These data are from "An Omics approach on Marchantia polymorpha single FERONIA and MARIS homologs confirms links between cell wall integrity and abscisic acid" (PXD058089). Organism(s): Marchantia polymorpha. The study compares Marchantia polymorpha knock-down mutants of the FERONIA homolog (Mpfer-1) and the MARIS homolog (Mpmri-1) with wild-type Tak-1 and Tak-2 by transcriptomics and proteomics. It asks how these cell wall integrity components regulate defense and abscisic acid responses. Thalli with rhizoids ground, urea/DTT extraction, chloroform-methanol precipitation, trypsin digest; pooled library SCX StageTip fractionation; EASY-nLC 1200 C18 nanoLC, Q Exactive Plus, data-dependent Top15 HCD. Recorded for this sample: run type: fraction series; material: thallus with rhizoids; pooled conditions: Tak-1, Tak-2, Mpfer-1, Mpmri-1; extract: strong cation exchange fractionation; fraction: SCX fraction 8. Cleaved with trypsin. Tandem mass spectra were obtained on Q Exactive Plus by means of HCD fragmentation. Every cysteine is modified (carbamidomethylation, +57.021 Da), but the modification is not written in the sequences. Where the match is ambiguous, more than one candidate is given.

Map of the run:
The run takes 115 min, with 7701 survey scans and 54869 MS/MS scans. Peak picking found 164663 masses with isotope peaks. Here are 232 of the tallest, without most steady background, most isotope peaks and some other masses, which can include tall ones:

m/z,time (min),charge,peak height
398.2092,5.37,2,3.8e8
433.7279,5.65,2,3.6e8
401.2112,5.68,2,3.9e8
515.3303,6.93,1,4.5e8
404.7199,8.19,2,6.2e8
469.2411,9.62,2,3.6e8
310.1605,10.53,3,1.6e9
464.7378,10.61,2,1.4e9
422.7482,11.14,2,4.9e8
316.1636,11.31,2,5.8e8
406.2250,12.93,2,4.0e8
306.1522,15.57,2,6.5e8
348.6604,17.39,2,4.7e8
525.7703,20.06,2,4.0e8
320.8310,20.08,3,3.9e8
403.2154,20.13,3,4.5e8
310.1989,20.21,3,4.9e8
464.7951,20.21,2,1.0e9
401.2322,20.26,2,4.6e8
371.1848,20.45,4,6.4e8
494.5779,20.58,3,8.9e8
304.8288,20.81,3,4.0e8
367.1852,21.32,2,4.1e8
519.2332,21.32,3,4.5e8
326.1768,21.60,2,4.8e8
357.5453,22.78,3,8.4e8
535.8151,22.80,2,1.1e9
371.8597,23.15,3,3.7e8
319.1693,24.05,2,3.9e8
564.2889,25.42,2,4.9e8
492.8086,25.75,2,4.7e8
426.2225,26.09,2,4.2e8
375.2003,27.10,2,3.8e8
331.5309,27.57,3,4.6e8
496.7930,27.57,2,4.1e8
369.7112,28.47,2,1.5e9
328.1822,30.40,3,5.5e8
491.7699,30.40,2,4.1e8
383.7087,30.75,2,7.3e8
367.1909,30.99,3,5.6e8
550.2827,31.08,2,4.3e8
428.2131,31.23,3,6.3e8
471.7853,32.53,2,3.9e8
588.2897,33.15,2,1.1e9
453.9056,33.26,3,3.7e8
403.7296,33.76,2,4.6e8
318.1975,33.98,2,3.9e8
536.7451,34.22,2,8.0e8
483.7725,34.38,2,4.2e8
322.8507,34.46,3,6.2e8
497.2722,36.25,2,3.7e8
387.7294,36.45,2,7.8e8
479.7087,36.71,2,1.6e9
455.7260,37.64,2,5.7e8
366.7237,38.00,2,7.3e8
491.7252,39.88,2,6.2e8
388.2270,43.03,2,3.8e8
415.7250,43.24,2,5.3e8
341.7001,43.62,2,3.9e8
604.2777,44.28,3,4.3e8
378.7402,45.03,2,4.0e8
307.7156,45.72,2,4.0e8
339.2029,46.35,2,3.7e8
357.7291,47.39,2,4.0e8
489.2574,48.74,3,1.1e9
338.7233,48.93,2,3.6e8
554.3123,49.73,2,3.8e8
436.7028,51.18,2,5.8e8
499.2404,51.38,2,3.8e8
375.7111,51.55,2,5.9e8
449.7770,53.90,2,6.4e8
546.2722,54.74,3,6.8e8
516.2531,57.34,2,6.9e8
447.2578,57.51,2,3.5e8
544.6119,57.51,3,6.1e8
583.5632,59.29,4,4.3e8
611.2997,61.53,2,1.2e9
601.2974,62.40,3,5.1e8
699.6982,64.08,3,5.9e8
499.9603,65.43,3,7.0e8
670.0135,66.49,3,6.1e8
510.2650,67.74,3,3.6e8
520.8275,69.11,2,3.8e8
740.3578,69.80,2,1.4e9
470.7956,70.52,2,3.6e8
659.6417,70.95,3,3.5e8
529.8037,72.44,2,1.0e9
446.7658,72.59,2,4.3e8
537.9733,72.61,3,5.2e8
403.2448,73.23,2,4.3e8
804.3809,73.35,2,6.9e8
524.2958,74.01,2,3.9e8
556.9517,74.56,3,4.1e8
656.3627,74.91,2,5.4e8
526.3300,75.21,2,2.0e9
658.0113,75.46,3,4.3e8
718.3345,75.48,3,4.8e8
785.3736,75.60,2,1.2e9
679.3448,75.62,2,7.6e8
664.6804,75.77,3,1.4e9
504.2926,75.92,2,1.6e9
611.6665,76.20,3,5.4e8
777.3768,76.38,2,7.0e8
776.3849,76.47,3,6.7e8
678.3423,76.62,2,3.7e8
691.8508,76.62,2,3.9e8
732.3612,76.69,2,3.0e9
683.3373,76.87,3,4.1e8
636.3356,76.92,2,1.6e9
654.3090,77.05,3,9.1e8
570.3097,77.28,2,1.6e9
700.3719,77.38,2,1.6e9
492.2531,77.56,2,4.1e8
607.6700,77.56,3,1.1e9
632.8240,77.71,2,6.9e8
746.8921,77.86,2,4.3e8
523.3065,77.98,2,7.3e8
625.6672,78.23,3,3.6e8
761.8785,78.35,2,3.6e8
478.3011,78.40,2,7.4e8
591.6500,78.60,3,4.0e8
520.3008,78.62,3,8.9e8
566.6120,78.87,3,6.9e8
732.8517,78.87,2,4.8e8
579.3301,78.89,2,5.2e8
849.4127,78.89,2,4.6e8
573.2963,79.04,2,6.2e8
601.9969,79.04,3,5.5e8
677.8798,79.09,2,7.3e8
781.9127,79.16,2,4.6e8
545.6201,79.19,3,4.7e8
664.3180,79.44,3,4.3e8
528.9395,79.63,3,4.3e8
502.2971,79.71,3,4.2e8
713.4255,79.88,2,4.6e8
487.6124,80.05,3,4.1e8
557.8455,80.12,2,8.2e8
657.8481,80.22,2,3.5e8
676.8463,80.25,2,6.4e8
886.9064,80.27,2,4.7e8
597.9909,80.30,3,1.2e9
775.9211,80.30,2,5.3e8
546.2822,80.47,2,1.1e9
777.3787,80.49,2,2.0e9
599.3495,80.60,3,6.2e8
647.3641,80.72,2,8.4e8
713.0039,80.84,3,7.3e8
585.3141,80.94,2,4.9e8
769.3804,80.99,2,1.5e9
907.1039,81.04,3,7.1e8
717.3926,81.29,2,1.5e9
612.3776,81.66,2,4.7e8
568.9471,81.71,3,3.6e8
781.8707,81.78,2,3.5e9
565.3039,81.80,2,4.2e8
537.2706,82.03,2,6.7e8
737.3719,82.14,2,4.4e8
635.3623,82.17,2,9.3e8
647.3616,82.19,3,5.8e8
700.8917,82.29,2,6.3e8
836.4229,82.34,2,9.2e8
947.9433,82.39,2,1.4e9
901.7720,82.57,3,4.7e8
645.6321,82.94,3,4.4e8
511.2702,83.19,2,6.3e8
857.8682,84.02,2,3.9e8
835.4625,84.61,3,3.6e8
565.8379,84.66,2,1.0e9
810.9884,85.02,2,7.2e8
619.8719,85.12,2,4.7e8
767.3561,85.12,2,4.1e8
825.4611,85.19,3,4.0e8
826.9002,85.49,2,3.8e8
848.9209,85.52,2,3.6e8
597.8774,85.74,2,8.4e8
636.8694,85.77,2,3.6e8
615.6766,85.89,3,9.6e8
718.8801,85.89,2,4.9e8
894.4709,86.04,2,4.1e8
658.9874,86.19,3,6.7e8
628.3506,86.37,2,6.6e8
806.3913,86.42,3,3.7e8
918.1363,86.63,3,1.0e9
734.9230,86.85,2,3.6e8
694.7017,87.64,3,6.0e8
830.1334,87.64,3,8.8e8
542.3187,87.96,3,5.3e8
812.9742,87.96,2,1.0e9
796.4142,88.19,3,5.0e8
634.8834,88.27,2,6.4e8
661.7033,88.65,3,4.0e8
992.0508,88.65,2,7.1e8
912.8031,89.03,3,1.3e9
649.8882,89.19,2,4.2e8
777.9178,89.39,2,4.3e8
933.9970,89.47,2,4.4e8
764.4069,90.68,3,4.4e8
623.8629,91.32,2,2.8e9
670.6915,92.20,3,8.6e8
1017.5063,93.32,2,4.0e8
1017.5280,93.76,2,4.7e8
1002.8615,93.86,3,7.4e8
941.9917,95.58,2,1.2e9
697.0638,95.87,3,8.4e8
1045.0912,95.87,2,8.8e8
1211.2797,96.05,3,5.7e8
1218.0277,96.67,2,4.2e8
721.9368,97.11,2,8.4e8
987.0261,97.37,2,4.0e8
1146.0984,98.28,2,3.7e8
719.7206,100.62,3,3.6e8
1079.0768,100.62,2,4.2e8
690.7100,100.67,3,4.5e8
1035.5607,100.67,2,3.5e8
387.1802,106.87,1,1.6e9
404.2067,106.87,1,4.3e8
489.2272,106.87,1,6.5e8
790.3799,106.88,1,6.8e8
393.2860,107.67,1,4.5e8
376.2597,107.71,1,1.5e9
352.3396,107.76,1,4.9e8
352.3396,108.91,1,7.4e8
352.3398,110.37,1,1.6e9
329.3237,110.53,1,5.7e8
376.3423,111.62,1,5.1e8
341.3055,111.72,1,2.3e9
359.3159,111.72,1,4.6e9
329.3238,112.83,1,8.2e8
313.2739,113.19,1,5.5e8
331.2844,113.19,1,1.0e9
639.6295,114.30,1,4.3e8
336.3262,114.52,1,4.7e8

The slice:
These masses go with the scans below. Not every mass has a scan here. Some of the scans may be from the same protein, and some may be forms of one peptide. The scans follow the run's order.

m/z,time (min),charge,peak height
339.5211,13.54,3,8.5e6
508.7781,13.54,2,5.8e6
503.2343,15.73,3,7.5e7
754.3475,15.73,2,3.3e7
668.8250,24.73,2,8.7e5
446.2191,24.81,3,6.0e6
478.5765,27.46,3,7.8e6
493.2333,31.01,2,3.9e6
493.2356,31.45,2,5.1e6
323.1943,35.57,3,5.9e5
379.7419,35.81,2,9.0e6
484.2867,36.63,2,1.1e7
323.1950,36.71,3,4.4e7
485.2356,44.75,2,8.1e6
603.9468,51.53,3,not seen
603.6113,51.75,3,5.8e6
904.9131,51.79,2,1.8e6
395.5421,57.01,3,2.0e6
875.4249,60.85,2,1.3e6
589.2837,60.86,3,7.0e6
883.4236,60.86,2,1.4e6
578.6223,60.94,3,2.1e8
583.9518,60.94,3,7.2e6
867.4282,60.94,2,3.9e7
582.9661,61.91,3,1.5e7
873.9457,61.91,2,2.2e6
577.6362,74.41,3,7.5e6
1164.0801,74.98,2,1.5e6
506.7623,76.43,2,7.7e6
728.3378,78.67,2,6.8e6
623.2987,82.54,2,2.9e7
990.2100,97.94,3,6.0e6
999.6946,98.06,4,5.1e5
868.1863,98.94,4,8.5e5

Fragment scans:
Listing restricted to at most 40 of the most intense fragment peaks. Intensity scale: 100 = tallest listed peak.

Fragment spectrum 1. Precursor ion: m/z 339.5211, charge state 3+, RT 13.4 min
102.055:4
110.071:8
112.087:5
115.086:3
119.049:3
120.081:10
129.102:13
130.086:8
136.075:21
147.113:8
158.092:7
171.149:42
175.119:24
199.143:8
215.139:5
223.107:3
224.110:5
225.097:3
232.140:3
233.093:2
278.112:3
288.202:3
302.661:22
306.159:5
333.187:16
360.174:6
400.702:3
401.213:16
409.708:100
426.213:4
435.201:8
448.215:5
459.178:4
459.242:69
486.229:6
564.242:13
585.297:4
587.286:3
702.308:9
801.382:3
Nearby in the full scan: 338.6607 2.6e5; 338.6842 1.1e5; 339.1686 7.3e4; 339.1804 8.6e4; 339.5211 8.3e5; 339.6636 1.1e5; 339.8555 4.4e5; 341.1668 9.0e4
Identified fragments:
* 112.09 = immonium R-NH3
* 158.09 = y1-NH3
* 171.15 = a2
* 175.12 = y1
* 199.14 = b2
* 232.14 = y2
* 302.66 = y5^2
* 333.19 = y3
* 360.17 = y6^2
* 400.70 = y7-H2O^2
* 409.71 = y7^2
* 448.22 = y4
* 459.24 = y8^2
* 486.23 = int VDRD
* 587.29 = y5-NH3
* 702.31 = y6-NH3
* 801.38 = y7-NH3
Ranked matches:
1. VVVDRDTGR | near certain

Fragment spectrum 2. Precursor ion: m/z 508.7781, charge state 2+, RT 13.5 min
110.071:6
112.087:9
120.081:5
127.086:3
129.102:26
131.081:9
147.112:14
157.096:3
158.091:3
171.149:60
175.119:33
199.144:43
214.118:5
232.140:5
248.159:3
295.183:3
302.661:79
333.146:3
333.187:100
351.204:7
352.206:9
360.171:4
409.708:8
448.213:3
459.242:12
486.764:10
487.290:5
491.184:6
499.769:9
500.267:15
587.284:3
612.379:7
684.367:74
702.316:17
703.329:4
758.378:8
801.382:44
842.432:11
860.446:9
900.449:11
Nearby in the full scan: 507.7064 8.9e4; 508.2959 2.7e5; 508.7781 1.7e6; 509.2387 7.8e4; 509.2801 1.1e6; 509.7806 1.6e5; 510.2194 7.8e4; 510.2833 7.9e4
The same neutral mass as scan 1, at another charge and at about the same time. Shared peaks include scan 1's y1, y2, y3, y4, y5^2, y6^2, y7^2 and y8^2.
Identified fragments:
* 112.09 = immonium R-NH3
* 158.09 = y1-NH3
* 171.15 = a2
* 175.12 = y1
* 199.14 = b2
* 232.14 = y2
* 302.66 = y5^2
* 333.19 = y3
* 360.17 = y6^2
* 409.71 = y7^2
* 448.21 = y4
* 459.24 = y8^2
* 499.77 = prec-H2O^2
* 500.27 = prec-NH3^2
* 587.28 = y5-NH3
* 684.37 = b6
* 702.32 = y6-NH3
* 801.38 = y7-NH3
* 842.43 = b8
* 900.45 = y8-NH3
Ranked matches:
1. VVVDRDTGR | near certain

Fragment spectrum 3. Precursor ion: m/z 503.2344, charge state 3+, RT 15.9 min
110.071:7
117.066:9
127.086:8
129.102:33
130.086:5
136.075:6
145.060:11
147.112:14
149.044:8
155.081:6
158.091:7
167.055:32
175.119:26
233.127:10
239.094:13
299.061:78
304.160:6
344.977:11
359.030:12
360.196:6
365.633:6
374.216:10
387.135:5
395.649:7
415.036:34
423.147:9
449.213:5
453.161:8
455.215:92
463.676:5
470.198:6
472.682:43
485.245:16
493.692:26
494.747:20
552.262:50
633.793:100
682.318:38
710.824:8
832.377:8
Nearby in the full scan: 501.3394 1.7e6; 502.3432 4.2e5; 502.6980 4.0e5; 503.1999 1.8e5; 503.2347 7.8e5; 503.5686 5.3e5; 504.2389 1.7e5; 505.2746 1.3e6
Identified fragments:
* 117.07 = a2
* 136.08 = immonium Y
* 145.06 = b2
* 158.09 = y1-NH3
* 175.12 = y1
* 360.20 = y4
* 455.22 = y14^3
* 494.75 = y11^2
* 552.26 = y12^2
* 633.79 = y13^2
* 682.32 = y14^2
* 710.82 = y15^2
* 832.38 = y10
Ranked matches:
1. SGPYDRPSGGSSGGAR | near certain

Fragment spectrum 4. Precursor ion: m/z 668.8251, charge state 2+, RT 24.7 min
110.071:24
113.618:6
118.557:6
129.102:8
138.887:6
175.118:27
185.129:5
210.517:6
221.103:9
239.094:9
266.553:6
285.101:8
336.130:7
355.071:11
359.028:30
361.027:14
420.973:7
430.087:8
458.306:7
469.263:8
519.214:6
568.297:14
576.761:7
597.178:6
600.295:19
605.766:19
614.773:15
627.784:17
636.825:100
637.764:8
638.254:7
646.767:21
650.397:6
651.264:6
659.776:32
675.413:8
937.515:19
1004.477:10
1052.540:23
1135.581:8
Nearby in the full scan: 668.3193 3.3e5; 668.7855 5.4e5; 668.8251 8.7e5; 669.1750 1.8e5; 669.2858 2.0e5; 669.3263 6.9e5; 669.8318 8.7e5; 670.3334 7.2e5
Identified fragments:
* 110.07 = immonium H
* 175.12 = y1
* 221.10 = b2-CH4SO
* 285.10 = b2
* 336.13 = b3-CH4SO
* 458.31 = y4
* 469.26 = y8^2
* 568.30 = y10-CH4SO^2
* 600.30 = y10^2
* 636.83 = prec-CH4SO^2
* 937.52 = y8
* 1052.54 = y9
* 1135.58 = y10-CH4SO
Ranked matches:
1. HM[Oxidation]DHENVVAIR | near certain

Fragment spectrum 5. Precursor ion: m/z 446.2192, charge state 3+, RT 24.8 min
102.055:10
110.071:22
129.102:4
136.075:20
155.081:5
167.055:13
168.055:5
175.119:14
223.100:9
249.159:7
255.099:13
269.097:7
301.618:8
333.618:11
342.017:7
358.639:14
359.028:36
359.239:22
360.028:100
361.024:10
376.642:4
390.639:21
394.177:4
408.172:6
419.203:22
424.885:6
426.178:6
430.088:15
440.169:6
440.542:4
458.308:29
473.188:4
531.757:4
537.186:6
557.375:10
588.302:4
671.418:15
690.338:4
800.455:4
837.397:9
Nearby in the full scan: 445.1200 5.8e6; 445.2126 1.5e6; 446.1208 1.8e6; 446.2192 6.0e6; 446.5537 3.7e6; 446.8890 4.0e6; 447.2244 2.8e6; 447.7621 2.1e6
Identified fragments:
* 102.06 = immonium E
* 110.07 = immonium H
* 175.12 = y1
* 269.10 = b4^2
* 333.62 = b5^2
* 359.24 = y3
* 390.64 = b6^2
* 424.89 = prec-CH4SO^3
* 440.17 = b7^2
* 440.54 = prec-NH3^3
* 458.31 = y4
* 473.19 = b4-CH4SO
* 537.19 = b4
* 557.38 = y5
* 671.42 = y6
* 800.46 = y7
Ranked matches:
1. HM[Oxidation]DHENVVAIR | near certain

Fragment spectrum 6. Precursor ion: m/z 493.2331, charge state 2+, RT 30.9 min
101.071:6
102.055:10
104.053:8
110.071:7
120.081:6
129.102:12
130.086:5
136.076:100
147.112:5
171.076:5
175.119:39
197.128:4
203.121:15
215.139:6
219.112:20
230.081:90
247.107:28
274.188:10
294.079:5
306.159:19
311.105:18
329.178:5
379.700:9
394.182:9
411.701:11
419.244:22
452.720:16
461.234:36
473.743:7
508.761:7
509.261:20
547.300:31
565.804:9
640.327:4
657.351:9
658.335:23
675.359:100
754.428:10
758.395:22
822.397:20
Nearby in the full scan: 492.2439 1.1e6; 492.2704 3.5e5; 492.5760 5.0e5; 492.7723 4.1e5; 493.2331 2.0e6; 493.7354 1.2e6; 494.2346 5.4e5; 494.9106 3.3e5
Identified fragments:
* 101.07 = immonium Q
* 104.05 = immonium M
* 136.08 = immonium Y
* 175.12 = y1
* 247.11 = b2-CH4SO
* 306.16 = y2
* 311.11 = b2
* 379.70 = y6-CH4SO^2
* 411.70 = y6^2
* 419.24 = y3
* 461.23 = prec-CH4SO^2
* 547.30 = y4
* 658.34 = y5-NH3
* 675.36 = y5
* 758.40 = y6-CH4SO
* 822.40 = y6
Ranked matches:
1. YM[Oxidation]QQLMR | near certain

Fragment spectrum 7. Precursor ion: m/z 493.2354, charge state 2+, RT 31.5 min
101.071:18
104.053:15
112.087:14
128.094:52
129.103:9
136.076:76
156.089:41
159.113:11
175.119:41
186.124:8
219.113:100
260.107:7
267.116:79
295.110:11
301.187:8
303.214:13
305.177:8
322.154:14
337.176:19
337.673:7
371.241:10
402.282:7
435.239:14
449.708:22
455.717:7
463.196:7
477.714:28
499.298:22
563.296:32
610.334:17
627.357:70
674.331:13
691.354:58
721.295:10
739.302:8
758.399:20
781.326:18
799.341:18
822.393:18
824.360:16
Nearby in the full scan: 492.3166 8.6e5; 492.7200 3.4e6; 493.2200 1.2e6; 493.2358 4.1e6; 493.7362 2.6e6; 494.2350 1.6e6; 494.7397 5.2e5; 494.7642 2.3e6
Identified fragments:
* 101.07 = immonium Q
* 104.05 = immonium M
* 112.09 = immonium R-NH3
* 136.08 = immonium Y
* 175.12 = y1
* 267.12 = a2
* 295.11 = b2
* 322.15 = y2
* 371.24 = y3-CH4SO
* 435.24 = y3
* 499.30 = y4-CH4SO
* 563.30 = y4
* 627.36 = y5-CH4SO
* 674.33 = y5-NH3
* 691.35 = y5
* 758.40 = y6-CH4SO
* 822.39 = y6
Ranked matches:
1. YMQQLM[Oxidation]R | near certain

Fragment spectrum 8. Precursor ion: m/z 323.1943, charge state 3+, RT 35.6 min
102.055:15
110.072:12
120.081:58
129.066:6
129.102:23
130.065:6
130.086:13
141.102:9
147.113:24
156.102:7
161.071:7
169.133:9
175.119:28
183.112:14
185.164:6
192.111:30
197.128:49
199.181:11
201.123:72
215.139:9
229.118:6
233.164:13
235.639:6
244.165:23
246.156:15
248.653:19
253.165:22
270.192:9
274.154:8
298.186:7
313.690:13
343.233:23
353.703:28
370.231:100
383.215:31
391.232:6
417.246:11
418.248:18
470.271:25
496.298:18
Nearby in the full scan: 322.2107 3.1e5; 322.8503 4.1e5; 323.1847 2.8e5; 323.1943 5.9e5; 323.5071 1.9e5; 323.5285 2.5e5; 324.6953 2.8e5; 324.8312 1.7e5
Identified fragments:
* 175.12 = y1
* 201.12 = a2
* 229.12 = b2
* 235.64 = y4^2
* 313.69 = y5^2
* 370.23 = y6^2
* 470.27 = y4
Ranked matches:
1. DIIRPPTR | near certain

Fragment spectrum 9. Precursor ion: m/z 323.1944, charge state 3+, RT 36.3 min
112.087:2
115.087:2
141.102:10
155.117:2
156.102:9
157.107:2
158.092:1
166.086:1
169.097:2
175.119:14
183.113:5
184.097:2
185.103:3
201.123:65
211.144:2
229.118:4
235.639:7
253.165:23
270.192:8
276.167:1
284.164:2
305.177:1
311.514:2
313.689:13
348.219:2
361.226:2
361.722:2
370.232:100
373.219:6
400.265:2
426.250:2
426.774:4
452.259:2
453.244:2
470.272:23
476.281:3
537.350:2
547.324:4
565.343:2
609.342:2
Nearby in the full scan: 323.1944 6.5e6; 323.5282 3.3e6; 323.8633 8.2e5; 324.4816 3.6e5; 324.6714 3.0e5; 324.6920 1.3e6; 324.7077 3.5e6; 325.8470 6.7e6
The same precursor as scan 8. Recurring here: that scan's b2, y1, y4, y4^2, y5^2 and y6^2.
Identified fragments:
* 112.09 = immonium R-NH3
* 157.11 = y1-H2O
* 158.09 = y1-NH3
* 175.12 = y1
* 201.12 = a2
* 229.12 = b2
* 235.64 = y4^2
* 270.19 = int IR
* 276.17 = y2
* 305.18 = y5-NH3^2
* 313.69 = y5^2
* 361.23 = y6-H2O^2
* 361.72 = y6-NH3^2
* 370.23 = y6^2
* 373.22 = y3
* 426.77 = y7^2
* 452.26 = y4-H2O
* 453.24 = y4-NH3
* 470.27 = y4
* 609.34 = y5-NH3
Ranked matches:
1. DIIRPPTR | near certain

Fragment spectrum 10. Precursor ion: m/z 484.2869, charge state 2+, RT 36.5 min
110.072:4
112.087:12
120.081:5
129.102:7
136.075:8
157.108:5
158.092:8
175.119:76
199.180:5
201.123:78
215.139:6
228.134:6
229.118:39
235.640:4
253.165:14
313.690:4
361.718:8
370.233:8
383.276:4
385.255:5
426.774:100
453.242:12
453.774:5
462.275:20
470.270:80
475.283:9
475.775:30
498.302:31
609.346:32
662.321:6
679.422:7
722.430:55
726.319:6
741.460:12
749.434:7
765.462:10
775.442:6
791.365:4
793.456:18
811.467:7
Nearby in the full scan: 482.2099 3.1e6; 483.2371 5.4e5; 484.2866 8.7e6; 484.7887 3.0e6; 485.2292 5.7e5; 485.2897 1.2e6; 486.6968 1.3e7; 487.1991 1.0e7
Same neutral mass as scan 8, in a different charge state. Recurring here: scan 8's b2, y1, y4, y4^2, y5^2 and y6^2.
Identified fragments:
* 112.09 = immonium R-NH3
* 157.11 = y1-H2O
* 158.09 = y1-NH3
* 175.12 = y1
* 201.12 = a2
* 229.12 = b2
* 235.64 = y4^2
* 313.69 = y5^2
* 361.72 = y6-NH3^2
* 370.23 = y6^2
* 383.28 = int IIR
* 426.77 = y7^2
* 453.24 = y4-NH3
* 470.27 = y4
* 475.28 = prec-H2O^2
* 475.78 = prec-NH3^2
* 498.30 = b4
* 609.35 = y5-NH3
* 722.43 = y6-NH3
* 765.46 = a7
* 775.44 = b7-H2O
* 793.46 = b7
Ranked matches:
1. DIIRPPTR | near certain

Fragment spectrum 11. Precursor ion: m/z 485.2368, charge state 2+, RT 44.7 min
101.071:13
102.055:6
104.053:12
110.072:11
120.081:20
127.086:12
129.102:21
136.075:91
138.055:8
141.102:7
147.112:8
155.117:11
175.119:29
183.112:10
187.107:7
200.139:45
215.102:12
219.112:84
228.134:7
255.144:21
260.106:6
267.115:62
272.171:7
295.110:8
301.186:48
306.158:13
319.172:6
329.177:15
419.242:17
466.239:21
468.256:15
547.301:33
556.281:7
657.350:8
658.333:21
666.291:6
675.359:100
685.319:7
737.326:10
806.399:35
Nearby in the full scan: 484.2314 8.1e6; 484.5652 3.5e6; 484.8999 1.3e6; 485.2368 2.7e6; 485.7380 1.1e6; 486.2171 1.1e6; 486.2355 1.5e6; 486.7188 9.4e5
Against scan 6, this peptide measures about 15.99 Da lighter. The peaks in common include that scan's y1, y2, y3, y4 and y5. Shifted by that mass: that scan's b2 to 295.11, y6 to 806.40.
Identified fragments:
* 101.07 = immonium Q
* 104.05 = immonium M
* 136.08 = immonium Y
* 175.12 = y1
* 260.11 = int MQ
* 267.12 = a2
* 295.11 = b2
* 306.16 = y2
* 419.24 = y3
* 547.30 = y4
* 658.33 = y5-NH3
* 675.36 = y5
* 806.40 = y6
Ranked matches:
1. YMQQLMR | near certain

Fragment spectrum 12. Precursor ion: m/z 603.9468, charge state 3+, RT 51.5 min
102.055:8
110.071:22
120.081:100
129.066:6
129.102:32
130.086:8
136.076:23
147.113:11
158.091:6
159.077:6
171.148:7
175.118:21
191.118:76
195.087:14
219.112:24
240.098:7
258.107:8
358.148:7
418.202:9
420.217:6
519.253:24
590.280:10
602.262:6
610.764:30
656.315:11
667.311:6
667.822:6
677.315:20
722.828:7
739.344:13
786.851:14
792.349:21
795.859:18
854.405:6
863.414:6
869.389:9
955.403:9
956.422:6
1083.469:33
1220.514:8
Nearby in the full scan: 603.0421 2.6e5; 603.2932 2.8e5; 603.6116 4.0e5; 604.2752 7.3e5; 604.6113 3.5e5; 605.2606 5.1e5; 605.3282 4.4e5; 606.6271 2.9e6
Identified fragments:
* 102.06 = immonium E
* 110.07 = immonium H
* 120.08 = immonium F
* 129.07 = int GA
* 136.08 = immonium Y
* 158.09 = y1-NH3
* 159.08 = int SA
* 175.12 = y1
* 191.12 = a2
* 195.09 = int HG
* 219.11 = b2
* 240.10 = int EQ-H2O
* 258.11 = int EQ
* 418.20 = y3
* 519.25 = y4
* 590.28 = y5
* 602.26 = y11-NH3^2
* 610.76 = y11^2
* 667.31 = y12^2
* 677.32 = y6
* 722.83 = y13-NH3^2
* 786.85 = y14-H2O^2
* 792.35 = y7
* 795.86 = y14^2
* 854.41 = b8
* 869.39 = y15^2
* 955.40 = y8
* 1083.47 = y10
* 1220.51 = y11
Ranked matches:
1. AFEQIHGAYDSATNER via the M+1 peak | near certain

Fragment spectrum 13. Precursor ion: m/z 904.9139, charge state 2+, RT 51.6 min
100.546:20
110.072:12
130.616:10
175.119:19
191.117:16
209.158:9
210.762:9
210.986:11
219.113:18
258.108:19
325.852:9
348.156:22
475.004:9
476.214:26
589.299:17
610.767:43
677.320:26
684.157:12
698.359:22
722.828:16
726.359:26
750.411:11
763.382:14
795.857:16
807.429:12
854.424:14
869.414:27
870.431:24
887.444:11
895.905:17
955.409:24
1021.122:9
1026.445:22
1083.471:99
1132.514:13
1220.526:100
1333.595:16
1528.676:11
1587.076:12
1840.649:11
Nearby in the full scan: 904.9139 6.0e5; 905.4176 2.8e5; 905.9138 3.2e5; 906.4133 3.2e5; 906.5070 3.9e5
Identified fragments:
* 110.07 = immonium H
* 175.12 = y1
* 191.12 = a2
* 219.11 = b2
* 258.11 = int EQ
* 348.16 = b3
* 476.21 = b4
* 589.30 = b5
* 610.77 = y11^2
* 677.32 = y6
* 698.36 = a6
* 722.83 = y13-NH3^2
* 726.36 = b6
* 795.86 = y14^2
* 854.42 = b8
* 895.91 = prec-H2O^2
* 955.41 = y8
* 1026.45 = y9
* 1083.47 = y10
* 1132.51 = b10
* 1220.53 = y11
* 1333.60 = y12
Ranked matches:
1. AFEQIHGAYDSATNER | near certain

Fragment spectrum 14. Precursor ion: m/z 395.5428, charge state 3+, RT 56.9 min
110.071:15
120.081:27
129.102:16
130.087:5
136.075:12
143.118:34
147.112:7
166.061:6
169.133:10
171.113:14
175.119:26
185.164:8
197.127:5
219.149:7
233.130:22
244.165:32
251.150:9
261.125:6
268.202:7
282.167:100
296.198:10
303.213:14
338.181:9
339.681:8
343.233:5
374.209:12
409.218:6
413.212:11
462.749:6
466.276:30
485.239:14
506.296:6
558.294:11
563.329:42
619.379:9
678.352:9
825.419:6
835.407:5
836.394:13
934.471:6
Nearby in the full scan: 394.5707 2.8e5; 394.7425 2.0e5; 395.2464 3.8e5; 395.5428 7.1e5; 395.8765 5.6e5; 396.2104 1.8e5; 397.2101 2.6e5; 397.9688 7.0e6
Identified fragments:
* 120.08 = immonium F
* 136.08 = immonium Y
* 175.12 = y1
* 197.13 = b2-CH4SO
* 233.13 = a2
* 261.13 = b2
* 282.17 = y4^2
* 296.20 = b3-CH4SO
* 303.21 = y2
* 339.68 = y5^2
* 374.21 = prec-CH4SO^3
* 413.21 = y6^2
* 462.75 = y7^2
* 466.28 = y3
* 558.29 = b5-CH4SO
* 563.33 = y4
* 678.35 = y5
* 825.42 = y6
Ranked matches:
1. M[Oxidation]LVFDPYKR | near certain

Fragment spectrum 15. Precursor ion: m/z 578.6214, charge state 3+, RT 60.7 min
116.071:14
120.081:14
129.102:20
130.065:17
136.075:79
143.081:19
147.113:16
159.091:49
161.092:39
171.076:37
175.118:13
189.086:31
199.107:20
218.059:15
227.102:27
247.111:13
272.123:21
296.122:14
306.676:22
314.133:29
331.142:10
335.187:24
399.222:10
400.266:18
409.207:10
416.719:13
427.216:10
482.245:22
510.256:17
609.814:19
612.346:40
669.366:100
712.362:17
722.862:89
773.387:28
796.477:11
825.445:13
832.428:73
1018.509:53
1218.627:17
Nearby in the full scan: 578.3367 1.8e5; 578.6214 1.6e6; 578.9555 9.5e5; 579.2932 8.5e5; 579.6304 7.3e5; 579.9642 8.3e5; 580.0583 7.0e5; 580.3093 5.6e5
Identified fragments:
* 129.10 = y1-H2O
* 136.08 = immonium Y
* 147.11 = y1
* 159.09 = immonium W
* 161.09 = a2
* 171.08 = b2-H2O
* 189.09 = b2
* 199.11 = int TP
* 227.10 = int PE
* 272.12 = b3-H2O
* 296.12 = int PES-H2O
* 306.68 = y5^2
* 314.13 = int PES
* 335.19 = y6^2
* 400.27 = y3
* 416.72 = y7^2
* 427.22 = int PESI
* 482.25 = y12^3
* 609.81 = y10^2
* 612.35 = y5
* 669.37 = y6
* 722.86 = y12^2
* 773.39 = y13^2
* 832.43 = y7
* 1018.51 = y8
* 1218.63 = y10
Ranked matches:
1. TSTPESIWYGPDRPK | near certain

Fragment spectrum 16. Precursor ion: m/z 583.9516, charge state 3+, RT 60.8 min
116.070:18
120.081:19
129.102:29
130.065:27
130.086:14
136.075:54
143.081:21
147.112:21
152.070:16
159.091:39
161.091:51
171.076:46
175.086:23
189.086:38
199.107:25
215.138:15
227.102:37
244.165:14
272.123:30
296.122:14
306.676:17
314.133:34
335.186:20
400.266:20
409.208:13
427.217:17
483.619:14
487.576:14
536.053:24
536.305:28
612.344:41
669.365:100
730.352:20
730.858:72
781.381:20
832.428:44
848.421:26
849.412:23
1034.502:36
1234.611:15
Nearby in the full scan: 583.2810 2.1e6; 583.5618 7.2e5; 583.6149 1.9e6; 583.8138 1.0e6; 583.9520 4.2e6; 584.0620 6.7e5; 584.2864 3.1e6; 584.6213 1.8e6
Compared with scan 15, the neutral mass is about 15.99 Da heavier. Shared peaks include that scan's b2, y1, y3, y5, y5^2, y6, y6^2 and y7. Moved by the same mass, divided by the ion's charge: scan 15's y8 to 1034.50, y10 to 1234.61, y12^2 to 730.86, y12^3 to 487.58, y13^2 to 781.38.
Identified fragments:
* 129.10 = y1-H2O
* 130.09 = y1-NH3
* 136.08 = immonium Y
* 147.11 = y1
* 159.09 = immonium W
* 161.09 = a2
* 171.08 = b2-H2O
* 189.09 = b2
* 199.11 = int TP
* 227.10 = int PE
* 244.17 = y2
* 272.12 = b3-H2O
* 296.12 = int PES-H2O
* 306.68 = y5^2
* 314.13 = int PES
* 335.19 = y6^2
* 400.27 = y3
* 427.22 = int PESI
* 487.58 = y12^3
* 612.34 = y5
* 669.37 = y6
* 730.86 = y12^2
* 781.38 = y13^2
* 832.43 = y7
* 1034.50 = y8
* 1234.61 = y10
Ranked matches:
1. TSTPESIW[Oxidation]YGPDRPK | likely

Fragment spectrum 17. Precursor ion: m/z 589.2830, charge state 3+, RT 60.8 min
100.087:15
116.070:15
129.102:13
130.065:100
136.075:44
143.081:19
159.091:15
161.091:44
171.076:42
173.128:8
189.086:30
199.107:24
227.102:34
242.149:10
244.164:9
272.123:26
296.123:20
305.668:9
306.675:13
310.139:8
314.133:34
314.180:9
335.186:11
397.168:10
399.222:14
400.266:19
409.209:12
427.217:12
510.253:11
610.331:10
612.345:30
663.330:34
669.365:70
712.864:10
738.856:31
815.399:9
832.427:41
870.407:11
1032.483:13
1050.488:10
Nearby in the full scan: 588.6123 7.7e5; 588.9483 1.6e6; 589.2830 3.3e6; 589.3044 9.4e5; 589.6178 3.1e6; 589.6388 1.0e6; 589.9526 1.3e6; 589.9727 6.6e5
Compared with scan 15, the neutral mass is about 31.98 Da heavier. The peaks in common include that scan's b2, y3, y5, y5^2, y6, y6^2 and y7. Moved by the same mass, divided by the ion's charge: that scan's y8 to 1050.49, y12^2 to 738.86.
Identified fragments:
* 129.10 = y1-H2O
* 136.08 = immonium Y
* 159.09 = immonium W
* 161.09 = a2
* 171.08 = b2-H2O
* 189.09 = b2
* 199.11 = int TP
* 227.10 = int PE
* 244.16 = y2
* 272.12 = b3-H2O
* 296.12 = int PES-H2O
* 306.68 = y5^2
* 314.13 = int PES
* 335.19 = y6^2
* 400.27 = y3
* 427.22 = int PESI
* 612.35 = y5
* 669.37 = y6
* 738.86 = y12^2
* 815.40 = y7-NH3
* 832.43 = y7
* 1032.48 = y8-H2O
* 1050.49 = y8
Ranked matches:
1. TSTPESIW[Dioxidation]YGPDRPK | very likely

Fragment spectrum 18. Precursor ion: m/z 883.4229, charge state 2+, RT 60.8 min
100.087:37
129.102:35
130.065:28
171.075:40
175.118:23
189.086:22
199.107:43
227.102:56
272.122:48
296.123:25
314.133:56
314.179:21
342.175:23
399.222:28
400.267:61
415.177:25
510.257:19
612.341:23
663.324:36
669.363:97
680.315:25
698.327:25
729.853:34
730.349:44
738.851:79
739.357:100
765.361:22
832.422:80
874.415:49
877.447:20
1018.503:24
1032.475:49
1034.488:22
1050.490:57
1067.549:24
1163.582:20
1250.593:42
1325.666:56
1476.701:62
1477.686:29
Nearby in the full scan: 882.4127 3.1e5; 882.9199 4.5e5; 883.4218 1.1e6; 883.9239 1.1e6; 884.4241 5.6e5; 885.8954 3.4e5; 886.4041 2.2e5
The same neutral mass as scan 17, at another charge and at about the same time. Shared peaks include that scan's b2, y3, y5, y6, y7, y8 and y12^2.
Identified fragments:
* 129.10 = y1-H2O
* 171.08 = b2-H2O
* 189.09 = b2
* 199.11 = int TP
* 227.10 = int PE
* 272.12 = b3-H2O
* 296.12 = int PES-H2O
* 314.13 = int PES
* 400.27 = y3
* 415.18 = int STPE
* 612.34 = y5
* 669.36 = y6
* 698.33 = b7-H2O
* 729.85 = y12-H2O^2
* 730.35 = y12-NH3^2
* 738.85 = y12^2
* 739.36 = y12^2 isotope
* 832.42 = y7
* 874.42 = prec-H2O^2
* 1032.48 = y8-H2O
* 1050.49 = y8
* 1163.58 = y9
* 1250.59 = y10
* 1476.70 = y12
Ranked matches:
1. TSTPESIW[Dioxidation]YGPDRPK | very likely

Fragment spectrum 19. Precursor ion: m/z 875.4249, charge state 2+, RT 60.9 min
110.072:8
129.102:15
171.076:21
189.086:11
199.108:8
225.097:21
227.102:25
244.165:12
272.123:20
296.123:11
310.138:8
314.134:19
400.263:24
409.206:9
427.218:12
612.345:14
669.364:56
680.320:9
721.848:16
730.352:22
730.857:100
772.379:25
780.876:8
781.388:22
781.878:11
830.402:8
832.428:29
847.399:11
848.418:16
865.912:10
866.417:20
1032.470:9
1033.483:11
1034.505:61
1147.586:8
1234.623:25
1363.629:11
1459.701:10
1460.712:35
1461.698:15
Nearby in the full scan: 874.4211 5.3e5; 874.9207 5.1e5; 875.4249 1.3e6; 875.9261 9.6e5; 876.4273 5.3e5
Compared with scan 15, this peptide measures about 15.99 Da heavier. Shared peaks include scan 15's b2, y3, y5, y6 and y7. Moved by the same mass, divided by the ion's charge: scan 15's y8 to 1034.51, y10 to 1234.62, y12^2 to 730.86, y13^2 to 781.39.
Identified fragments:
* 129.10 = y1-H2O
* 171.08 = b2-H2O
* 189.09 = b2
* 199.11 = int TP
* 227.10 = int PE
* 244.17 = y2
* 272.12 = b3-H2O
* 296.12 = int PES-H2O
* 314.13 = int PES
* 400.26 = y3
* 427.22 = int PESI
* 612.35 = y5
* 669.36 = y6
* 721.85 = y12-H2O^2
* 730.86 = y12^2
* 772.38 = y13-H2O^2
* 781.39 = y13^2
* 832.43 = y7
* 866.42 = prec-H2O^2
* 1034.51 = y8
* 1147.59 = y9
* 1234.62 = y10
* 1460.71 = y12
Ranked matches:
1. TSTPESIW[Oxidation]YGPDRPK | likely

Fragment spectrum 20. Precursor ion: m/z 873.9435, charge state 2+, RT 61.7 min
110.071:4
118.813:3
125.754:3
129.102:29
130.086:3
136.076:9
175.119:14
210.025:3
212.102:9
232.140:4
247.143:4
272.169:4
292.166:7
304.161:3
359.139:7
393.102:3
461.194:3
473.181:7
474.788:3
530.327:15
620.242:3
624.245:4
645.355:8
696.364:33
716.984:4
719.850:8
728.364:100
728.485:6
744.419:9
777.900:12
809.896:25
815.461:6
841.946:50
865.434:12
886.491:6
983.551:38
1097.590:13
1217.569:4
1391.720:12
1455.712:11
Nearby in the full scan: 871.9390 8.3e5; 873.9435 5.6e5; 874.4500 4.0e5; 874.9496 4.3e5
Identified fragments:
* 136.08 = immonium Y
* 175.12 = y1
* 212.10 = int PN
* 292.17 = b2
* 304.16 = y2
* 359.14 = int PNM[Oxidation]
* 473.18 = int PNM[Oxidation]N
* 530.33 = y4
* 645.36 = y5
* 696.36 = y13-CH4SO^2
* 719.85 = y13-NH3^2
* 728.36 = y13^2
* 744.42 = y6
* 777.90 = y14-CH4SO^2
* 809.90 = y14^2
* 815.46 = y7
* 841.95 = prec-CH4SO^2
* 865.43 = prec-NH3^2
* 886.49 = y8
* 983.55 = y9
* 1097.59 = y10
* 1217.57 = b11
* 1391.72 = y13-CH4SO
* 1455.71 = y13
Ranked matches:
1. KYPNM[Oxidation]NPAAVDLIER | near certain

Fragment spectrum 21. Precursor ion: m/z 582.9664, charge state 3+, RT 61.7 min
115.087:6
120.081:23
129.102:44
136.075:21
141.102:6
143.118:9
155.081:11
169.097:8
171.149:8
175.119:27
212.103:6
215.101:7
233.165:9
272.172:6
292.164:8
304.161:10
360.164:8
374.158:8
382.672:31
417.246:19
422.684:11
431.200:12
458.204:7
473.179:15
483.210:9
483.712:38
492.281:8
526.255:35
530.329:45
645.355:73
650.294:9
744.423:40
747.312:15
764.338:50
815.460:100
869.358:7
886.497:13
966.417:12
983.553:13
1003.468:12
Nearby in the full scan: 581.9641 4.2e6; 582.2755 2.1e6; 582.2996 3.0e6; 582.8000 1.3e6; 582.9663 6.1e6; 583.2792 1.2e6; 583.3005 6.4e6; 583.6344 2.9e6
Same neutral mass as scan 20, in a different charge state and at about the same time. The peaks in common include scan 20's y1, y2, y4, y5, y6, y7, y8 and y9.
Identified fragments:
* 136.08 = immonium Y
* 141.10 = int PA-CO
* 169.10 = int PA
* 175.12 = y1
* 212.10 = int PN
* 215.10 = int VD
* 292.16 = b2
* 304.16 = y2
* 374.16 = b6-NH3^2
* 382.67 = b6^2
* 417.25 = y3
* 422.68 = b7-NH3^2
* 431.20 = b7^2
* 458.20 = b8-NH3^2
* 473.18 = int PNM[Oxidation]N
* 492.28 = y9^2
* 530.33 = y4
* 645.36 = y5
* 650.29 = b5
* 744.42 = y6
* 747.31 = b6-NH3
* 764.34 = b6
* 815.46 = y7
* 886.50 = y8
* 983.55 = y9
* 1003.47 = b9
Ranked matches:
1. KYPNM[Oxidation]NPAAVDLIER | near certain

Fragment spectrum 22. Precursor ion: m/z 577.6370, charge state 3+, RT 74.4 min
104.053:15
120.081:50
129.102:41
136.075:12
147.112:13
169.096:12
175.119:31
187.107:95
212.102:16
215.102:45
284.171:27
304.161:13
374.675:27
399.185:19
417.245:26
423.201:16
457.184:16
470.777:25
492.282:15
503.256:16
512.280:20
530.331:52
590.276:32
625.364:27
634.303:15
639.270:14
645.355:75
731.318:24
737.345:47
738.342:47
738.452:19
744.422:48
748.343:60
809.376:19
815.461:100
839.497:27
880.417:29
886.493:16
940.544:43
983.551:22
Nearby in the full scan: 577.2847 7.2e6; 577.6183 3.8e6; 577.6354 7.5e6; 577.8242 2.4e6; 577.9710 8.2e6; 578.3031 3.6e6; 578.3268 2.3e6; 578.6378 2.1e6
Relative to scan 20, the neutral mass is about 15.98 Da lighter. Shared peaks include scan 20's y1, y2, y4, y5, y6, y7, y8 and y9.
Identified fragments:
* 104.05 = immonium M
* 136.08 = immonium Y
* 169.10 = int PA
* 175.12 = y1
* 212.10 = int PN
* 304.16 = y2
* 374.68 = b6^2
* 417.25 = y3
* 423.20 = b7^2
* 457.18 = int PNMN
* 492.28 = y9^2
* 503.26 = b4
* 530.33 = y4
* 634.30 = b5
* 645.36 = y5
* 731.32 = b6-NH3
* 744.42 = y6
* 748.34 = b6
* 815.46 = y7
* 886.49 = y8
* 983.55 = y9
Ranked matches:
1. KYPNMNPAAVDLIER | near certain
Probable second peptide in the scan: DVTTLLLDHK [z=2] - y1 147.11, b2 215.10, y2 284.17, y4 512.28, y5 625.36, y6 738.45, y7 839.50, y8 940.54

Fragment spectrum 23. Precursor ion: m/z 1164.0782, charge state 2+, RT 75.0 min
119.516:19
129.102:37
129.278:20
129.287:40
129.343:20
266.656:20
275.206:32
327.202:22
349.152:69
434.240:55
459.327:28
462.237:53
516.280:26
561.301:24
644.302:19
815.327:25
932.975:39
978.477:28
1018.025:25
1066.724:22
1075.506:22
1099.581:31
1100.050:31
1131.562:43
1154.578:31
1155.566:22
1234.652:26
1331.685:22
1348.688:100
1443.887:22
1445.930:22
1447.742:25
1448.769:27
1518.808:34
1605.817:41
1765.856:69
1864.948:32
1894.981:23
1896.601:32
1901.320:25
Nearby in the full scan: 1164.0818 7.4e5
Identified fragments:
* 129.10 = y1-H2O
* 275.21 = y2
* 349.15 = b4
* 434.24 = a5
* 459.33 = y4
* 462.24 = b5
* 561.30 = b6
* 932.98 = y17^2
* 978.48 = b10
* 1018.03 = y19^2
* 1075.51 = b11-NH3
* 1154.58 = prec-H2O^2
* 1234.65 = y11
* 1331.69 = y12-NH3
* 1348.69 = y12
* 1447.74 = y13
* 1518.81 = y14
* 1605.82 = y15
* 1765.86 = y16
* 1864.95 = y17
Ranked matches:
1. GAYGIVCSAVNSETTEEVAIKK via the M+1 peak | very likely

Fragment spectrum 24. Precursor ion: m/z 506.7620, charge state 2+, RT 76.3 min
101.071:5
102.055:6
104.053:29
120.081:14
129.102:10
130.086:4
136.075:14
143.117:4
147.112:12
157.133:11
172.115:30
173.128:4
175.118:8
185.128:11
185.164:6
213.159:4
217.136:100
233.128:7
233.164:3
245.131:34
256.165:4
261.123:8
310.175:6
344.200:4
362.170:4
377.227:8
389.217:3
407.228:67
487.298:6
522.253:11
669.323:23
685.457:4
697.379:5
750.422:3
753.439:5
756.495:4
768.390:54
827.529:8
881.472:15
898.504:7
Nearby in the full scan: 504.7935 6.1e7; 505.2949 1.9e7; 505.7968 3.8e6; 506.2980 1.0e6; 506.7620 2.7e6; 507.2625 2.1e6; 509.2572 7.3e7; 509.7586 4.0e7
Identified fragments:
* 104.05 = immonium M
* 120.08 = immonium F
* 129.10 = y1-H2O
* 130.09 = y1-NH3
* 136.08 = immonium Y
* 147.11 = y1
* 185.16 = int LV-CO
* 213.16 = int LV
* 217.14 = a2
* 233.13 = int PY-CO
* 245.13 = b2
* 261.12 = int PY
* 310.18 = y2
* 344.20 = b3
* 362.17 = int VFD
* 389.22 = y3-H2O
* 407.23 = y3
* 522.25 = y4
* 669.32 = y5
* 768.39 = y6
* 881.47 = y7
Ranked matches:
1. MLVFDPYK | near certain

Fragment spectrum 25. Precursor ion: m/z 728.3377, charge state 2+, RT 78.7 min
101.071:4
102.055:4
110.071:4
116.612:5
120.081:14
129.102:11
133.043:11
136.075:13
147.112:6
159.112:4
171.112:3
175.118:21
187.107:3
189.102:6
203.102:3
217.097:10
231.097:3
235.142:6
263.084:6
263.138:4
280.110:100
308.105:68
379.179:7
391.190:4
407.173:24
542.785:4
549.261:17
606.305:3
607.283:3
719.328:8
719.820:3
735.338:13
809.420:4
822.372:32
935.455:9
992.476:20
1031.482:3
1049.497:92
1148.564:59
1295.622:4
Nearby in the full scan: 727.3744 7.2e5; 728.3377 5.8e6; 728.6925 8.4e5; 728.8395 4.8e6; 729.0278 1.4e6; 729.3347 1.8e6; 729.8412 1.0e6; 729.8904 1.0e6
Identified fragments:
* 120.08 = immonium F
* 133.04 = a1
* 171.11 = int GL
* 175.12 = y1
* 203.10 = int TT
* 280.11 = a2
* 308.11 = b2
* 379.18 = a3
* 391.19 = y3
* 407.17 = b3
* 549.26 = y5
* 719.33 = prec-H2O^2
* 719.82 = prec-NH3^2
* 735.34 = y6
* 822.37 = y7
* 935.46 = y8
* 992.48 = y9
* 1031.48 = y10-H2O
* 1049.50 = y10
* 1148.56 = y11
* 1295.62 = y12
Ranked matches:
1. CFVGGLSWGTTDR | near certain

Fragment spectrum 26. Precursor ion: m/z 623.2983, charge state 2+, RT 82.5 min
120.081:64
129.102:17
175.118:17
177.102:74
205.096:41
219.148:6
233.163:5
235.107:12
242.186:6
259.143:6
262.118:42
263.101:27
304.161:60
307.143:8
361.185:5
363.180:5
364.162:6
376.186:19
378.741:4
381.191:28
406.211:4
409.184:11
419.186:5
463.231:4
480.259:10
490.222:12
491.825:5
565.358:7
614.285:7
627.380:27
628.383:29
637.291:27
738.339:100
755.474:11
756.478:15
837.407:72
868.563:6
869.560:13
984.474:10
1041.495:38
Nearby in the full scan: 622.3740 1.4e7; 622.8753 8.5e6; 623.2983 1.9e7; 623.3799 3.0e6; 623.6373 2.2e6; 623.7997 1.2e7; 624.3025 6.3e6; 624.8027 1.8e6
Identified fragments:
* 120.08 = immonium F
* 175.12 = y1
* 177.10 = a2
* 205.10 = b2
* 262.12 = b3
* 304.16 = y2
* 381.19 = a4
* 409.18 = b4
* 419.19 = y3
* 490.22 = y4
* 614.29 = prec-H2O^2
* 637.29 = y5
* 738.34 = y6
* 837.41 = y7
* 984.47 = y8
* 1041.50 = y9
Ranked matches:
1. GFGFVTFADER | near certain
Probable second peptide in the scan: DFLLKPELLR [z=2] - b2 263.10, b3 376.19, y5 627.38, y6 755.47, y7 868.56

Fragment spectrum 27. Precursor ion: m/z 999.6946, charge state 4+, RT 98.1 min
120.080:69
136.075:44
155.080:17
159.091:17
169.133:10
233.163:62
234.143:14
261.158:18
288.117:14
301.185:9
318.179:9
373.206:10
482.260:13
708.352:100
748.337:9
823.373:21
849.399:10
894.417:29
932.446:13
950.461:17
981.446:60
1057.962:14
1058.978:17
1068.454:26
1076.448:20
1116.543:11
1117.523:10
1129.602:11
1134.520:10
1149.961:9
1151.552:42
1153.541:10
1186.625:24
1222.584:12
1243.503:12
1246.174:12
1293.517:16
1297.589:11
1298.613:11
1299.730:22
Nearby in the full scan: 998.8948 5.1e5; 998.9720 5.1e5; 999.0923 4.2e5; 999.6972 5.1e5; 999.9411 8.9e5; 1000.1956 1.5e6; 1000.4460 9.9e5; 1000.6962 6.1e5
Identified fragments:
* 120.08 = immonium F
* 136.08 = immonium Y
* 155.08 = int GP
* 159.09 = immonium W
* 233.16 = a2
* 234.14 = y2
* 261.16 = b2
* 288.12 = int SEA
* 318.18 = b3
* 482.26 = y4
* 708.35 = y6
* 823.37 = y7
* 849.40 = b8
* 894.42 = y8
* 932.45 = b9-H2O
* 950.46 = b9
* 981.45 = y9
* 1076.45 = y20^2
* 1116.54 = b11-H2O
* 1134.52 = y11-NH3
* 1149.96 = y21^2
* 1151.55 = y11
* 1222.58 = y12
* 1293.52 = y24^2
* 1297.59 = b12
Ranked matches:
1. FLGPFSEATPSYLTGEFPGDYGWDTAGLSADPETFSK plus a calcium ion in place of two protons (+37.947 Da), site not determined | toss-up

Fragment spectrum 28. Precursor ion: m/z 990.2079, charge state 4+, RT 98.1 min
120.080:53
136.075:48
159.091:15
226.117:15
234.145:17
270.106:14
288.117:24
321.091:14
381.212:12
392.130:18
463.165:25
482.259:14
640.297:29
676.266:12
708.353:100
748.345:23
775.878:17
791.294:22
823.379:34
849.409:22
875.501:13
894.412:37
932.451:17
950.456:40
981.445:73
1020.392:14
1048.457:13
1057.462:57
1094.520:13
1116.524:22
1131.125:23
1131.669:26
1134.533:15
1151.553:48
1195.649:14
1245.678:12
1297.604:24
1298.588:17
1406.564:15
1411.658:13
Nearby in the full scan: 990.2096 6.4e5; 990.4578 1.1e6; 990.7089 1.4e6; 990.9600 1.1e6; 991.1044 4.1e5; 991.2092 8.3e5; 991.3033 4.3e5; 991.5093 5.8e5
Identified fragments:
* 120.08 = immonium F
* 136.08 = immonium Y
* 159.09 = immonium W
* 234.15 = y2
* 270.11 = int PGD
* 288.12 = int SEA
* 381.21 = y3
* 482.26 = y4
* 676.27 = int PGDYGW
* 708.35 = y6
* 823.38 = y7
* 849.41 = b8
* 894.41 = y8
* 932.45 = b9-H2O
* 950.46 = b9
* 981.45 = y9
* 1048.46 = y20-H2O^2
* 1057.46 = y20^2
* 1094.52 = y10
* 1116.52 = b11-H2O
* 1134.53 = b11
* 1151.55 = y11
* 1297.60 = b12
Ranked matches:
1. FLGPFSEATPSYLTGEFPGDYGWDTAGLSADPETFSK | very likely

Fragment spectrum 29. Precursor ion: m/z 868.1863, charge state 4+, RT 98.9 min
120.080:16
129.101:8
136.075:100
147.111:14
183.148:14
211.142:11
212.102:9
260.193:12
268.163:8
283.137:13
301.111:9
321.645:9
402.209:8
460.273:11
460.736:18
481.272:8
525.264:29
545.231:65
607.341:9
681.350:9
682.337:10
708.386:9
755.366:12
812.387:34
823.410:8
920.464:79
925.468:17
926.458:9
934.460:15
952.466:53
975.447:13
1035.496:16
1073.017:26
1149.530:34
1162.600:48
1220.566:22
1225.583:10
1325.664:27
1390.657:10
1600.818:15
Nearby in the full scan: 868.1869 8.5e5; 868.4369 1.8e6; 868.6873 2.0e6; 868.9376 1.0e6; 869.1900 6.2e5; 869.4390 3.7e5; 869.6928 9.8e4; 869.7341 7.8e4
Identified fragments:
* 120.08 = immonium F
* 129.10 = a2
* 136.08 = immonium Y
* 147.11 = y1
* 183.15 = int PL-CO
* 211.14 = int PL
* 212.10 = int GGP
* 260.19 = y2
* 268.16 = int GPL
* 283.14 = int PGGA
* 301.11 = int AND
* 460.27 = y4
* 460.74 = y8^2
* 481.27 = b6
* 545.23 = int PGGAFD
* 607.34 = y5
* 708.39 = y6
* 823.41 = y7
* 920.46 = y8
* 934.46 = b11-H2O
* 952.47 = b11
* 1035.50 = y9
* 1073.02 = y21^2
* 1149.53 = y10
* 1162.60 = b13
* 1220.57 = y11
* 1325.66 = b14
* 1390.66 = y13
* 1600.82 = y15
Ranked matches:
1. VGGGPLGADLDPIYPGGAFDPLGLANDPDTFAELK | very likely

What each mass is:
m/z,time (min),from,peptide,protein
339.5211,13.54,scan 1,VVVDRDTGR,Uncharacterized protein (A0A176VMH6)
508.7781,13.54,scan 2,VVVDRDTGR,Uncharacterized protein (A0A176VMH6)
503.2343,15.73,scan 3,SGPYDRPSGGSSGGAR,Uncharacterized protein (A0A176VMH6)
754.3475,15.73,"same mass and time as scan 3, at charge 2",SGPYDRPSGGSSGGAR,Uncharacterized protein (A0A176VMH6)
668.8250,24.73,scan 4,HM[Oxidation]DHENVVAIR,Mitogen-activated protein kinase (A0A176WLN0)
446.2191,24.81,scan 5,HM[Oxidation]DHENVVAIR,Mitogen-activated protein kinase (A0A176WLN0)
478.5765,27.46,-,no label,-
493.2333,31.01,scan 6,YM[Oxidation]QQLMR,Mitogen-activated protein kinase (A0A176WLN0)
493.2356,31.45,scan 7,YMQQLM[Oxidation]R,Mitogen-activated protein kinase (A0A176WLN0)
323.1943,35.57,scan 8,DIIRPPTR,Mitogen-activated protein kinase (A0A176WLN0)
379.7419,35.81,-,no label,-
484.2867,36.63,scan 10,DIIRPPTR,Mitogen-activated protein kinase (A0A176WLN0)
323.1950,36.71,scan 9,DIIRPPTR,Mitogen-activated protein kinase (A0A176WLN0)
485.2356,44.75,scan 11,YMQQLMR,Mitogen-activated protein kinase (A0A176WLN0)
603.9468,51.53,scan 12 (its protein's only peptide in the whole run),AFEQIHGAYDSATNER via the M+1 peak,"Ribosomal protein S35, mitochondrial (A0AAF6B6I4) (rests on one peptide)"
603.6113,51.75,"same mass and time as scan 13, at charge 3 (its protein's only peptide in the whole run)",AFEQIHGAYDSATNER,"Ribosomal protein S35, mitochondrial (A0AAF6B6I4) (rests on one peptide)"
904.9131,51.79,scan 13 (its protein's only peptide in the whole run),AFEQIHGAYDSATNER,"Ribosomal protein S35, mitochondrial (A0AAF6B6I4) (rests on one peptide)"
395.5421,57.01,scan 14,M[Oxidation]LVFDPYKR,Mitogen-activated protein kinase (A0A176WLN0)
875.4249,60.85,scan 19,TSTPESIW[Oxidation]YGPDRPK (uncertain),"Chlorophyll a-b binding protein, chloroplastic (A0A176WMR9), if the peptide is right"
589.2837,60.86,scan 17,TSTPESIW[Dioxidation]YGPDRPK,"Chlorophyll a-b binding protein, chloroplastic (A0A176WMR9)"
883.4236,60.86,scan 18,TSTPESIW[Dioxidation]YGPDRPK,"Chlorophyll a-b binding protein, chloroplastic (A0A176WMR9)"
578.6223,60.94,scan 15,TSTPESIWYGPDRPK,"Chlorophyll a-b binding protein, chloroplastic (A0A176WMR9)"
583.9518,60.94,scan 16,TSTPESIW[Oxidation]YGPDRPK (uncertain),"Chlorophyll a-b binding protein, chloroplastic (A0A176WMR9), if the peptide is right"
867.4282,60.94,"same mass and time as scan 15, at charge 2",TSTPESIWYGPDRPK,"Chlorophyll a-b binding protein, chloroplastic (A0A176WMR9)"
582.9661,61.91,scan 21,KYPNM[Oxidation]NPAAVDLIER,Mitogen-activated protein kinase (A0A176WLN0)
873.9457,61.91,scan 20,KYPNM[Oxidation]NPAAVDLIER,Mitogen-activated protein kinase (A0A176WLN0)
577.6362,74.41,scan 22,KYPNMNPAAVDLIER,Mitogen-activated protein kinase (A0A176WLN0)
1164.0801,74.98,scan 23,GAYGIVCSAVNSETTEEVAIKK via the M+1 peak,Mitogen-activated protein kinase (A0A176WLN0)
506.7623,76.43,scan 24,MLVFDPYK,Mitogen-activated protein kinase (A0A176WLN0)
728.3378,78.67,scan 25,CFVGGLSWGTTDR,Uncharacterized protein (A0A176VMH6)
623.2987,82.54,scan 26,GFGFVTFADER,Uncharacterized protein (A0A176VMH6)
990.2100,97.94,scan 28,FLGPFSEATPSYLTGEFPGDYGWDTAGLSADPETFSK,"Chlorophyll a-b binding protein, chloroplastic (A0A176WMR9)"
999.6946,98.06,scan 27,FLGPFSEATPSYLTGEFPGDYGWDTAGLSADPETFSK with a calcium ion in place of two protons (+37.947 Da); the site is not settled (only a guess),"Chlorophyll a-b binding protein, chloroplastic (A0A176WMR9), if the peptide is right"
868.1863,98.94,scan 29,VGGGPLGADLDPIYPGGAFDPLGLANDPDTFAELK,"Chlorophyll a-b binding protein, chloroplastic (A0A176WMR9)"

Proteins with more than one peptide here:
- Scans 1, 2, 3, 25 and 26: 4 peptides of Uncharacterized protein (AXG93_1175s1590, A0A176VMH6). These scans cover residues 9-21, 82-90, 93-103 and 282-297 of its 304 residues.
- Scans 4, 5, 6, 7, 8, 9, 10, 11, 14, 20, 21, 22, 23 and 24: 7 peptides of Mitogen-activated protein kinase (AXG93_4773s1190, A0A176WLN0). These scans cover residues 50-71, 94-112, 277-283 and 292-315 of its 376 residues.
- Scans 15, 17, 18, 28 and 29: 3 peptides of Chlorophyll a-b binding protein, chloroplastic (AXG93_2886s1110, A0A176WMR9). These scans cover residues 44-95 and 178-212 of its 267 residues. Scans 16, 19 and 27 may belong here too.